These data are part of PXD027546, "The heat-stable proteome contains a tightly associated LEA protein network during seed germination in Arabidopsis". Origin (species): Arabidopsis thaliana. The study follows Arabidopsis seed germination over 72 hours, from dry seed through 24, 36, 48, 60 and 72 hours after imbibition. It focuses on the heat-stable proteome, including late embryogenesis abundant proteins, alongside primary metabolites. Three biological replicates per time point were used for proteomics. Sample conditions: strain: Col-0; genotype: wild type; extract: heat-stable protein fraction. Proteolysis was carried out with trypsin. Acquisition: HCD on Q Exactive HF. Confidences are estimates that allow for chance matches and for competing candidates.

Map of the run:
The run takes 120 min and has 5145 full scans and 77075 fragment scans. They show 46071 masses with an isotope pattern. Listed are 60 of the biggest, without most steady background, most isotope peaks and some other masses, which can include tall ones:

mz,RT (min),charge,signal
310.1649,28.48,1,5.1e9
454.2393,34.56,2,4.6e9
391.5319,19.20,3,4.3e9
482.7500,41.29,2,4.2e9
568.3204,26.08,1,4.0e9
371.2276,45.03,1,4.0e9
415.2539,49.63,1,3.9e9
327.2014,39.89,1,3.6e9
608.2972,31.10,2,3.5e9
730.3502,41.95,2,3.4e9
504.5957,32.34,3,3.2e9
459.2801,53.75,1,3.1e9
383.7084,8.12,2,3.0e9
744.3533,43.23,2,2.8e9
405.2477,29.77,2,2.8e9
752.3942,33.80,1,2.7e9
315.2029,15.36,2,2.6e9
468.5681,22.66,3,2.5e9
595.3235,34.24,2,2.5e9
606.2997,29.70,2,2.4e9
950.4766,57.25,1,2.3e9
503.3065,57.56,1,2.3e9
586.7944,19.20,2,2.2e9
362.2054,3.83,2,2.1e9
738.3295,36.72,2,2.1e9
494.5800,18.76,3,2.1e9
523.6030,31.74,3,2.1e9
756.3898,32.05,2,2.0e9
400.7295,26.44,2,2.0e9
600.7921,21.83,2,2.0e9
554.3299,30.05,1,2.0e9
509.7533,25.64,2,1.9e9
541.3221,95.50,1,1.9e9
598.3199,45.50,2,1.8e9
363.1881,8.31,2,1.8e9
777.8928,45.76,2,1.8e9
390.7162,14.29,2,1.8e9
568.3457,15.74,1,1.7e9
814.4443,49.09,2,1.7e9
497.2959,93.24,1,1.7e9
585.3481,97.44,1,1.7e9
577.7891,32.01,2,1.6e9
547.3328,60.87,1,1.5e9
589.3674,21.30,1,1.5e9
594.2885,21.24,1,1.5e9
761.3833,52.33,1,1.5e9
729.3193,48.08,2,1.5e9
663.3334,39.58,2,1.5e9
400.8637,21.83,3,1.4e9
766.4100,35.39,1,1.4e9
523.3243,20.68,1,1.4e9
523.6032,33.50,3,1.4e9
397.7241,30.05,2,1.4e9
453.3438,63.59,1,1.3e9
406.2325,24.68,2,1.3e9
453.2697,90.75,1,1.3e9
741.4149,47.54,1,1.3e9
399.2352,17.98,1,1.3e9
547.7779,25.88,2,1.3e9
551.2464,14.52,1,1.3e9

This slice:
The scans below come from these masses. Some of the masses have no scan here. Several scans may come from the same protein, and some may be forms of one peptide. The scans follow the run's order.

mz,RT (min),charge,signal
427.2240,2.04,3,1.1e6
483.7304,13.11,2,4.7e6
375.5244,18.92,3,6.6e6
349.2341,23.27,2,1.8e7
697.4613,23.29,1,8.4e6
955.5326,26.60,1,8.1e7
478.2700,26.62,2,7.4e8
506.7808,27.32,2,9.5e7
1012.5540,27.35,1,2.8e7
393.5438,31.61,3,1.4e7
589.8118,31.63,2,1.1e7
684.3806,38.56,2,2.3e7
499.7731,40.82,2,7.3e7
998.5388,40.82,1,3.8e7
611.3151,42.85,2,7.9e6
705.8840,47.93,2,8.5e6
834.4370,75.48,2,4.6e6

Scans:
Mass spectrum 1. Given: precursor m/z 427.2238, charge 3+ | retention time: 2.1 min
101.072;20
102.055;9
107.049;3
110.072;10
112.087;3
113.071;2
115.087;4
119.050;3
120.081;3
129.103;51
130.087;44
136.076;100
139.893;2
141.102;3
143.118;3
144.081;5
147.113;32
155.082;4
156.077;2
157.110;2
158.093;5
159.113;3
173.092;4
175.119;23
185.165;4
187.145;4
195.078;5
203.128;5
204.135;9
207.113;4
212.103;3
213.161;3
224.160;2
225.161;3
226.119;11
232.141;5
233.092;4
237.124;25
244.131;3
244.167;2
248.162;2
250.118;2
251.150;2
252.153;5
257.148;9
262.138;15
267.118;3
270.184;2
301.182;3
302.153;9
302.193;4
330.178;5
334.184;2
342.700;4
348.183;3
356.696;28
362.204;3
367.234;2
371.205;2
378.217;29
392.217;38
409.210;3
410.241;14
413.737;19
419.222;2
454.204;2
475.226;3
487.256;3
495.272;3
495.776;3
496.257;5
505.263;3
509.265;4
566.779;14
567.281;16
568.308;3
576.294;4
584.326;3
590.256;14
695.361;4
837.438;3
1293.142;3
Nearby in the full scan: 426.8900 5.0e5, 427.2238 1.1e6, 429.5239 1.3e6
Best match: RRAEAQAAYDK with an M+1 precursor
Probability: 0.99
Peak identities: imm. Q (101.072), imm. E (102.055), imm. R-NH3 (112.087), y1-H2O (129.103), y1-NH3 (130.087), imm. Y (136.076), y1 (147.113), b2²⁺ (157.110), y2-H2O (244.131), b4²⁺ (257.148), y2 (262.138), b6-NH3²⁺ (348.183), b6²⁺ (356.696), b7²⁺ (392.217), b8-NH3²⁺ (419.222), b9²⁺ (509.265), b10²⁺ (566.779), y5 (567.281), b5 (584.326), b6-NH3 (695.361), b8-NH3 (837.438)

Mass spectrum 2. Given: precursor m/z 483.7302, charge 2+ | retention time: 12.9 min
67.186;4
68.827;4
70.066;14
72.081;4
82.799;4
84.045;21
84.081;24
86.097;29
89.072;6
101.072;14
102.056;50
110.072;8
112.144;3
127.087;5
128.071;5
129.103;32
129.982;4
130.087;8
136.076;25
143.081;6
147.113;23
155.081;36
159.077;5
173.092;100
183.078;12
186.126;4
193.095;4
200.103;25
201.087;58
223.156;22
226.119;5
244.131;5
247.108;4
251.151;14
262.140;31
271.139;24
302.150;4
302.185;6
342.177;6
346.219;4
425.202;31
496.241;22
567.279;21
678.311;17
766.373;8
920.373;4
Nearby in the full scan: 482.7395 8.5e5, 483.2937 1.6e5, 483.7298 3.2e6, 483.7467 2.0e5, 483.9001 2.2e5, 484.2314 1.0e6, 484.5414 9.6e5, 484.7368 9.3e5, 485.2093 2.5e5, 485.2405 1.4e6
Best match: AEAQAAYDK
Probability: 0.99
Peak identities: imm. E-H2O (84.045), imm. K-NH3 (84.081), imm. Q (101.072), imm. E (102.056), y1-H2O (129.103), y1-NH3 (130.087), imm. Y (136.076), int AA (143.081), y1 (147.113), a2 (173.092), b2-H2O (183.078), int AQ (200.103), b2 (201.087), a3 (244.131), y2 (262.140), int AQA (271.139), int AQAA (342.177), y3 (425.202), y4 (496.241), y5 (567.279), y6-NH3 (678.311), y7 (766.373)

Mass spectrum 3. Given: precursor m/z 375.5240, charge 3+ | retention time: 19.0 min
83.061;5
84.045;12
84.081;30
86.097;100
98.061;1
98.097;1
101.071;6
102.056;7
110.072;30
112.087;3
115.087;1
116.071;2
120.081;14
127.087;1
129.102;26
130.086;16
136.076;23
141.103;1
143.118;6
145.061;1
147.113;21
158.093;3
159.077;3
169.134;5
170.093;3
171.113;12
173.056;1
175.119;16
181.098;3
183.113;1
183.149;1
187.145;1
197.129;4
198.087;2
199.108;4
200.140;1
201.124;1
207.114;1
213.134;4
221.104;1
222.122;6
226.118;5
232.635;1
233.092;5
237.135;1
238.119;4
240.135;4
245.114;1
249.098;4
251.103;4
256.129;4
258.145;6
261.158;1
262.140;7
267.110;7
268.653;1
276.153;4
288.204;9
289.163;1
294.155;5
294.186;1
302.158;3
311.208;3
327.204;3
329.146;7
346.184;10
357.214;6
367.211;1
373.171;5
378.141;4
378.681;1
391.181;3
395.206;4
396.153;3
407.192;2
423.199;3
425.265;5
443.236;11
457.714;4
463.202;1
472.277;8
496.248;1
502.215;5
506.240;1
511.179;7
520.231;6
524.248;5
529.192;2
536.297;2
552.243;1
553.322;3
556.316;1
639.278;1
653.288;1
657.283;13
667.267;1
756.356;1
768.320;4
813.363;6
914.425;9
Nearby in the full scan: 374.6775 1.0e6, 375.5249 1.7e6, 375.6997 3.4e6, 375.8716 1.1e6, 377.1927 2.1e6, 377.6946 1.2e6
Best match: IPTGVHEEDK
Probability: 0.99
Peak identities: imm. E-H2O (84.045), imm. K-NH3 (84.081), imm. L/I (86.097), imm. E (102.056), imm. H (110.072), y1-H2O (129.102), y1-NH3 (130.086), y1 (147.113), a2 (183.149), int PTG-H2O (238.119), int TGV-H2O (240.135), y2-NH3 (245.114), int PTG (256.129), int TGV (258.145), y2 (262.140), int GVH (294.155), b3-H2O (294.186), y5²⁺ (329.146), y3-H2O (373.171), int HEE-H2O (378.141), y6²⁺ (378.681), y3 (391.181), int TGVH (395.206), int HEE (396.153), y7²⁺ (407.192), int GVHE (423.199), y8²⁺ (457.714), y4-H2O (502.215), y9²⁺ (506.240), int HEED (511.179), y4 (520.231), y5-H2O (639.278), y5 (657.283), y6 (756.356), y7 (813.363), y8 (914.425)

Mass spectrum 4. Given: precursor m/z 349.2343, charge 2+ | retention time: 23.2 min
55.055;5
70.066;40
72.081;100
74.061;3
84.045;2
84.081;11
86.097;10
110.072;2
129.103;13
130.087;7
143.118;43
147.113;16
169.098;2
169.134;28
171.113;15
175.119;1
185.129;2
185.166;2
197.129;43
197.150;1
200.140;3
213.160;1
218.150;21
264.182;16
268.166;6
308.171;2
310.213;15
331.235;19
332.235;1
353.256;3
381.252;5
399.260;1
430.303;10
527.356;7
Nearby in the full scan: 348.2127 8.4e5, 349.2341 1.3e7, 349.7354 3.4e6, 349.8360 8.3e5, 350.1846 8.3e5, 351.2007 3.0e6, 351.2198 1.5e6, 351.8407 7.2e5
Best match: VAPVIAK
Probability: 0.98
Peak identities: imm. P (70.066), imm. V (72.081), imm. K-NH3 (84.081), imm. L/I (86.097), y1-H2O (129.103), y1-NH3 (130.087), a2 (143.118), y1 (147.113), int AP (169.098), int PV-CO (169.134), b2 (171.113), int IA (185.129), int VI-CO (185.166), int PV (197.129), y2-H2O (200.140), int VI (213.160), y2 (218.150), y5²⁺ (264.182), b3 (268.166), int PVI (310.213), y3 (331.235), int APVI (381.252), y4 (430.303), y5 (527.356)

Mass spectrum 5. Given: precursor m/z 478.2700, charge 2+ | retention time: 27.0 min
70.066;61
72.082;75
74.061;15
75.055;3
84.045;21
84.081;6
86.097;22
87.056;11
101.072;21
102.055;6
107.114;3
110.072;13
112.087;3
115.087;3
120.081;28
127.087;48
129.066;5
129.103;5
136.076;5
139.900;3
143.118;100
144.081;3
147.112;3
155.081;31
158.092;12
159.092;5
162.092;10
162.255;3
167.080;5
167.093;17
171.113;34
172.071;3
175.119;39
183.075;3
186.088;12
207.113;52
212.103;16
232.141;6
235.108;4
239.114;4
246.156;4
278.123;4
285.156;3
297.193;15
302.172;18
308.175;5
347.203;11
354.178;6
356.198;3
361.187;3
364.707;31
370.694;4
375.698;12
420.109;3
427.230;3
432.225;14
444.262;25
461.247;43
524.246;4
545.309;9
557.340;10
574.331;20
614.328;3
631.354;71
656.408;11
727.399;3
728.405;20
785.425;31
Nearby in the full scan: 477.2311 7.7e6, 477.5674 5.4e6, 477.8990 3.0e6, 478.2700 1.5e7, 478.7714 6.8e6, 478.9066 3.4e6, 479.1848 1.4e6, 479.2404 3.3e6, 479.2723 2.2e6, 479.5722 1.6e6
Best match: AVGPGLNTAR
Probability: 0.99
Peak identities: imm. P (70.066), imm. V (72.082), imm. T (74.061), imm. L/I (86.097), imm. N (87.056), imm. R-NH3 (112.087), int GP-CO (127.087), a2 (143.118), int GP (155.081), y1-NH3 (158.092), b2 (171.113), y1 (175.119), int GPG (212.103), y2 (246.156), int GLN (285.156), y3 (347.203), y7²⁺ (364.707), y4 (461.247), y5 (574.331), y6-NH3 (614.328), y6 (631.354), y7 (728.405), y8 (785.425)

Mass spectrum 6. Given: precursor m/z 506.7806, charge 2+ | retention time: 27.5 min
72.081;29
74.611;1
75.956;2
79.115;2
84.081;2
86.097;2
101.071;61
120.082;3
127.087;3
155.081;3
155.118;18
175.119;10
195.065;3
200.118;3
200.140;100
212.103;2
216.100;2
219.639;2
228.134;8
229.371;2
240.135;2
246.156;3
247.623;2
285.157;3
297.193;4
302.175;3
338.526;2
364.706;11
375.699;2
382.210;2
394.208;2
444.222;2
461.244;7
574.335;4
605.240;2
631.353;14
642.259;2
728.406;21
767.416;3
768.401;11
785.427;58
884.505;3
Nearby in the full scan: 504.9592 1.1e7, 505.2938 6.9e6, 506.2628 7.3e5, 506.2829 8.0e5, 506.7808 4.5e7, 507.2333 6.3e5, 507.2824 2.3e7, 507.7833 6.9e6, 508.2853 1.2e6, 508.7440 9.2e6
Compared with scan 5, this peptide measures about 57.02 Da heavier. Shared peaks include scan 5's y1, y2, y4, y5, y6, y7, y7²⁺ and y8. Moved by the same mass: that scan's b2 to 228.134.
Best match: [Carbamidomethyl]-AVGPGLNTAR
Probability: 0.85
Peak identities: imm. V (72.081), imm. L/I (86.097), a1 (101.071), int GP-CO (127.087), int GP (155.081), y1 (175.119), a2 (200.140), int GPG (212.103), int NT (216.100), b2 (228.134), y2 (246.156), b3 (285.157), y7²⁺ (364.706), b4 (382.210), y4-NH3 (444.222), y4 (461.244), y5 (574.335), y6 (631.353), y7 (728.406), b8 (767.416), y8-NH3 (768.401), y8 (785.427), y9 (884.505)

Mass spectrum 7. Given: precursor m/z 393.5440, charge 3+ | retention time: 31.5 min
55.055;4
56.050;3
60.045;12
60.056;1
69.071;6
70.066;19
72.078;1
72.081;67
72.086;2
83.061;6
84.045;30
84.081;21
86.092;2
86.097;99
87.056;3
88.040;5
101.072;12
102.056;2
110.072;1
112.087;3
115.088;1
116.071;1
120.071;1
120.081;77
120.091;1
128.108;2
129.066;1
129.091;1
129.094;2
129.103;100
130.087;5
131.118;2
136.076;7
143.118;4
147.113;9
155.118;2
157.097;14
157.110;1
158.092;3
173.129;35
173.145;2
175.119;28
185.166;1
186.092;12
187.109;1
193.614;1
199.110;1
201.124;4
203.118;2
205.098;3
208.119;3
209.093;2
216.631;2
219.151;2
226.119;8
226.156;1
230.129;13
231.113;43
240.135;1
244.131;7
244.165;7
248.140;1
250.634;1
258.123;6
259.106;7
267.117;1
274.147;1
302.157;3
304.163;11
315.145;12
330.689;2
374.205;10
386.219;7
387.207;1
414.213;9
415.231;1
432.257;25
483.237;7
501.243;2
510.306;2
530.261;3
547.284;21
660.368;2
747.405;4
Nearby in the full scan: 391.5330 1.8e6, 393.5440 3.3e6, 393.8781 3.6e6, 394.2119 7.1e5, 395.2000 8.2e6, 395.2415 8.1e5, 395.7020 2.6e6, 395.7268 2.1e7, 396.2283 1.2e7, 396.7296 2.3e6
Best match: QFGVSIDKER
Probability: 0.99
Peak identities: imm. S (60.045), imm. V (72.081), imm. E-H2O (84.045), imm. K-NH3 (84.081), imm. L/I (86.097), imm. D (88.040), a1 (101.072), imm. E (102.056), imm. R-NH3 (112.087), imm. F (120.081), int GV-CO (129.103), int GV (157.097), y1-H2O (157.110), y1-NH3 (158.092), int SI-CO (173.129), y1 (175.119), int VS (187.109), int SI (201.124), int FG (205.098), y3-NH3²⁺ (208.119), y3²⁺ (216.631), int DK (244.131), a2 (248.140), b2-H2O (258.123), b2-NH3 (259.106), y4²⁺ (274.147), y2 (304.163), b3-H2O (315.145), y5²⁺ (330.689), y6²⁺ (374.205), b4-H2O (414.213), y3-NH3 (415.231), y3 (432.257), b5-H2O (501.243), y4-NH3 (530.261), y4 (547.284), y5 (660.368), y6 (747.405)

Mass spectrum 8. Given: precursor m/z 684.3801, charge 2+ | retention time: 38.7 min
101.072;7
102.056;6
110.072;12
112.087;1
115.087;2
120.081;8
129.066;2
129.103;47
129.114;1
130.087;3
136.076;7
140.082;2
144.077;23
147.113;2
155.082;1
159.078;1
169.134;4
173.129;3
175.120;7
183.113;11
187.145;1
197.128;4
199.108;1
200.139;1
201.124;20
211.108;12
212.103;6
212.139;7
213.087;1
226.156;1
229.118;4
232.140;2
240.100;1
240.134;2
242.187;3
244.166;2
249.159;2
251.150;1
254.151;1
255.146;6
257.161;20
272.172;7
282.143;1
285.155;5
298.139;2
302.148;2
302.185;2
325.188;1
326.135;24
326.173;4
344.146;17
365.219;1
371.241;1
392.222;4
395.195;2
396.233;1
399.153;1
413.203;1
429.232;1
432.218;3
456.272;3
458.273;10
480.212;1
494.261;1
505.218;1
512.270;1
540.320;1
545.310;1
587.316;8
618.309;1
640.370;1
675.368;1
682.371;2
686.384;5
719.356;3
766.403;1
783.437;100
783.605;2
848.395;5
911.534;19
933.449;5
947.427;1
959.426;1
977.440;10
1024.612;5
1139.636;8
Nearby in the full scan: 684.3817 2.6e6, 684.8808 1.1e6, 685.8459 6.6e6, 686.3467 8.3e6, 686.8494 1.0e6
Best match: EVDIKPVESVPR
Probability: 0.99
Peak identities: a1 (102.056), imm. R-NH3 (112.087), imm. R (129.114), int PV-CO (169.134), y1 (175.120), int PV (197.128), a2 (201.124), b2-H2O (211.108), int KP (226.156), b2 (229.118), int IK (242.187), y2-NH3 (255.146), y2 (272.172), b3-H2O (326.135), int PVE (326.173), b3 (344.146), y3 (371.241), y7²⁺ (392.222), int PVES (413.203), y8²⁺ (456.272), y4 (458.273), int PVESV (512.270), y5 (587.316), y6 (686.384), y7-NH3 (766.403), y7 (783.437), y8 (911.534), y9 (1024.612), y10 (1139.636)

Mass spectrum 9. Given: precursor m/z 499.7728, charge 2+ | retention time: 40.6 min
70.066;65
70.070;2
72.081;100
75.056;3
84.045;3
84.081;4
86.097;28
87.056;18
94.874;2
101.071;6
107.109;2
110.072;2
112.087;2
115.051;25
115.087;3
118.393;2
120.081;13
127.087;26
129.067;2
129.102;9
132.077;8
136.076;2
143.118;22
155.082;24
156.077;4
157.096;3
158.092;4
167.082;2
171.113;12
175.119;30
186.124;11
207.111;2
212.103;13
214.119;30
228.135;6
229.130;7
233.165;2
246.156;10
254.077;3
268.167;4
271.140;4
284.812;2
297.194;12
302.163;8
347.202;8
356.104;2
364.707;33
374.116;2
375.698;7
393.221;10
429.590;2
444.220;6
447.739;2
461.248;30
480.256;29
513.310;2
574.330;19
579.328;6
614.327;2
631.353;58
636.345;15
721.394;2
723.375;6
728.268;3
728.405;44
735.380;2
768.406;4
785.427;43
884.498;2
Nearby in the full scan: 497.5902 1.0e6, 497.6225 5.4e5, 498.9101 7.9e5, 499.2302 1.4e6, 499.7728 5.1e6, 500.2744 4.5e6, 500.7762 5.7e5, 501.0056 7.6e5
Against scan 5, this peptide measures about 43.01 Da heavier. The peaks in common include that scan's y2, y3, y4, y5, y6, y7, y7²⁺ and y8. Shifted by that mass: that scan's b2 to 214.119.
Best match: [Carbamyl]-AVGPGLNTAR
Probability: 0.85
Peak identities: imm. P (70.066), imm. V (72.081), imm. L/I (86.097), a1 (87.056), imm. R-NH3 (112.087), b1 (115.051), int GP-CO (127.087), int VG-CO (129.102), int GL-CO (143.118), int GP (155.082), int VG (157.096), y1-NH3 (158.092), int GL (171.113), y1 (175.119), a2 (186.124), int GPG (212.103), b2 (214.119), int LN (228.135), y2-NH3 (229.130), y2 (246.156), int PGL (268.167), b3 (271.140), y3 (347.202), y7²⁺ (364.707), y8²⁺ (393.221), y4-NH3 (444.220), y4 (461.248), y5 (574.330), y6-NH3 (614.327), y6 (631.353), y7 (728.405), b8-H2O (735.380), y8-NH3 (768.406), y8 (785.427), y9 (884.498)

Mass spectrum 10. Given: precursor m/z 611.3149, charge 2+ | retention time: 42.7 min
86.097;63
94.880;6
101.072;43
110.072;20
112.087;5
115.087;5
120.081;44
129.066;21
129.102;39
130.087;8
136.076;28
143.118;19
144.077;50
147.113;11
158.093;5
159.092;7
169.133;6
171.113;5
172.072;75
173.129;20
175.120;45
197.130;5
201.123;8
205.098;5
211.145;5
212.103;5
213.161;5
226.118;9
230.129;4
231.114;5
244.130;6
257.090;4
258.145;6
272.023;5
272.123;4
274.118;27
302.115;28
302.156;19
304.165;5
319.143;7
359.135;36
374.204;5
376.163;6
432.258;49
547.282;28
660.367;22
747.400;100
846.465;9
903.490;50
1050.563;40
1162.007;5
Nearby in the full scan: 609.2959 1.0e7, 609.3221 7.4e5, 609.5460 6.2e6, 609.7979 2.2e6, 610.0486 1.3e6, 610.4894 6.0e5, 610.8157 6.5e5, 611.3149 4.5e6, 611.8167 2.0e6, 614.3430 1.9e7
Compared with scan 7, the neutral mass is about 43.01 Da heavier. Recurring here: that scan's y1, y2, y3, y4, y5, y6 and y6²⁺.
Best match: [Carbamyl]-QFGVSIDKER
Probability: 0.85
Peak identities: imm. L/I (86.097), imm. Q (101.072), imm. R-NH3 (112.087), imm. F (120.081), a1 (144.077), y1-NH3 (158.093), b1 (172.072), int SI-CO (173.129), y1 (175.120), int SI (201.123), int FG (205.098), int DK (244.130), int KE (258.145), b2-NH3 (302.115), y2 (304.165), b2 (319.143), b3-NH3 (359.135), y6²⁺ (374.204), b3 (376.163), y3 (432.258), y4 (547.282), y5 (660.367), y6 (747.400), y7 (846.465), y8 (903.490), y9 (1050.563)

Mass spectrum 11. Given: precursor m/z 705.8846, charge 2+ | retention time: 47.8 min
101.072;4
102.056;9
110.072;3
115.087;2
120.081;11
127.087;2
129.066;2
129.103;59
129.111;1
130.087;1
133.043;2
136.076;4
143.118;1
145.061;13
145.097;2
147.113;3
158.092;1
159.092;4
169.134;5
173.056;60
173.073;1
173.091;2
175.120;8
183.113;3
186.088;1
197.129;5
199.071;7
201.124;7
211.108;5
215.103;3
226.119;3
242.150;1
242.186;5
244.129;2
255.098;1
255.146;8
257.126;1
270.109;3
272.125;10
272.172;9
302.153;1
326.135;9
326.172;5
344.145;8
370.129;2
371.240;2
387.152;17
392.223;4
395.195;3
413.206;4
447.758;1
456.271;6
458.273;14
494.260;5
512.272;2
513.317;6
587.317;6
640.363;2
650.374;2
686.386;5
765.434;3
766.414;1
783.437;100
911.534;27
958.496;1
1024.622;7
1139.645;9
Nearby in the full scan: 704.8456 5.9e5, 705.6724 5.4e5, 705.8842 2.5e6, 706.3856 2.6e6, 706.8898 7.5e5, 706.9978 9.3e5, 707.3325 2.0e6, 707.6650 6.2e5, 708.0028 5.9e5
Against scan 8, the neutral mass is about 43.01 Da heavier. The peaks in common include that scan's y5, y6, y7, y7²⁺, y8, y8²⁺, y9 and y10. Moved by the same mass: scan 8's b2 to 272.125, b3 to 387.152.
Best match: [Carbamyl]-EVDIKPVESVPR
Probability: 0.90
Peak identities: imm. E (102.056), a1 (145.061), y1-NH3 (158.092), int PV-CO (169.134), b1 (173.056), y1 (175.120), int PV (197.129), int VD (215.103), int IK (242.186), a2 (244.129), y2-NH3 (255.146), b2 (272.125), y2 (272.172), int PVE (326.172), y3 (371.240), b3 (387.152), y7²⁺ (392.223), int PVES (413.206), y8-NH3²⁺ (447.758), y8²⁺ (456.271), y4 (458.273), int PVESV (512.272), y5 (587.317), y6 (686.386), y7-H2O (765.434), y7-NH3 (766.414), y7 (783.437), y8 (911.534), y9 (1024.622), y10 (1139.645)

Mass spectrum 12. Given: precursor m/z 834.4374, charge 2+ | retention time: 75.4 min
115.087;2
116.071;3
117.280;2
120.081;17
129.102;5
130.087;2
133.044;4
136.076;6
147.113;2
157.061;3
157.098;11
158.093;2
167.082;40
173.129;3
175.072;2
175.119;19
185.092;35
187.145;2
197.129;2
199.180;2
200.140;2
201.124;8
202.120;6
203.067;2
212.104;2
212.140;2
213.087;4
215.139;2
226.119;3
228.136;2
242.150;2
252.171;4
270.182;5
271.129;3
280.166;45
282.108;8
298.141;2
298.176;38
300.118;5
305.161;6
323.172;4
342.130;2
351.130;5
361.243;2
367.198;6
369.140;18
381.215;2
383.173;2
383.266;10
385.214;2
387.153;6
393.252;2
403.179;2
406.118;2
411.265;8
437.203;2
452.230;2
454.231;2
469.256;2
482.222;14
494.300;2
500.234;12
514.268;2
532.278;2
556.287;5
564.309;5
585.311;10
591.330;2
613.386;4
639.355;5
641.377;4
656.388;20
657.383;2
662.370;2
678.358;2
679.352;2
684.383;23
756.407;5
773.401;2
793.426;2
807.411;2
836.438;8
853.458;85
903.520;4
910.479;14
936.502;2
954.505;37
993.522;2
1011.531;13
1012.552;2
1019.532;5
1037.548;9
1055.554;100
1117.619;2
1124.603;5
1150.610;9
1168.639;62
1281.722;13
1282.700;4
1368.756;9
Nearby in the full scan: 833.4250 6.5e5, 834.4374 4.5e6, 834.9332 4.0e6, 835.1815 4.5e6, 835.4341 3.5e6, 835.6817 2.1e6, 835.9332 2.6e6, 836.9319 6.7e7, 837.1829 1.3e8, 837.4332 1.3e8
Best match: SDPSLLTTPSLSFFR
Probability: 0.99
Peak identities: imm. F (120.081), int PS-CO (157.098), y1-NH3 (158.093), int PS-H2O (167.082), int SL-CO (173.129), a2 (175.072), y1 (175.119), int PS (185.092), int LT-CO (187.145), int LT-H2O (197.129), int SL (201.124), b2 (203.067), int DP (213.087), int LT (215.139), int PSL-H2O (280.166), b3-H2O (282.108), int PSL (298.176), b3 (300.118), y2-NH3 (305.161), b4-H2O (369.140), b4 (387.153), y3-NH3 (452.230), y3 (469.256), b5-H2O (482.222), b5 (500.234), int PSLSF (532.278), y4 (556.287), y6 (756.407), y7-NH3 (836.438), y7 (853.458), y8-H2O (936.502), y8 (954.505), y9-H2O (1037.548), y9 (1055.554), y10 (1168.639), y11 (1281.722), y12 (1368.756)

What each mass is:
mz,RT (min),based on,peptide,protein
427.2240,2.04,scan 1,RRAEAQAAYDK with an M+1 precursor,At4g22670
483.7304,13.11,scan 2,AEAQAAYDK,At4g22670
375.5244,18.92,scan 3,IPTGVHEEDK,At4g22670
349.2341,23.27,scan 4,VAPVIAK,At4g22670
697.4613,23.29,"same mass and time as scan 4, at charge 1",VAPVIAK,At4g22670
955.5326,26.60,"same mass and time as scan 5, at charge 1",AVGPGLNTAR,LTP2
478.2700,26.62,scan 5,AVGPGLNTAR,LTP2
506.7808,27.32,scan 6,[Carbamidomethyl]-AVGPGLNTAR,LTP2
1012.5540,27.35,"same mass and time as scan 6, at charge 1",[Carbamidomethyl]-AVGPGLNTAR,LTP2
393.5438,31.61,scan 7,QFGVSIDKER,OBAP1A
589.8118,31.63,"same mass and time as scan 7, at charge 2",QFGVSIDKER,OBAP1A
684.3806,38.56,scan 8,EVDIKPVESVPR,OBAP1A
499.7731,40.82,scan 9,[Carbamyl]-AVGPGLNTAR,LTP2
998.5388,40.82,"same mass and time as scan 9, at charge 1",[Carbamyl]-AVGPGLNTAR,LTP2
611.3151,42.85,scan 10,[Carbamyl]-QFGVSIDKER,OBAP1A
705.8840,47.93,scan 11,[Carbamyl]-EVDIKPVESVPR,OBAP1A
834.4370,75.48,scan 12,SDPSLLTTPSLSFFR,At4g22670

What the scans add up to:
- Scans 1, 2, 3, 4 and 12: 5 peptides of FAM10 family protein At4g22670 (At4g22670, Q93YR3). These scans cover residues 18-32, 42-51, 266-276 and 426-432 of its 441 residues.
- Scans 7, 8, 10 and 11: 2 peptides of Oil body-associated protein 1A (OBAP1A, Q9ZVY7). These scans cover residues 188-197 and 227-238 of its 241 residues.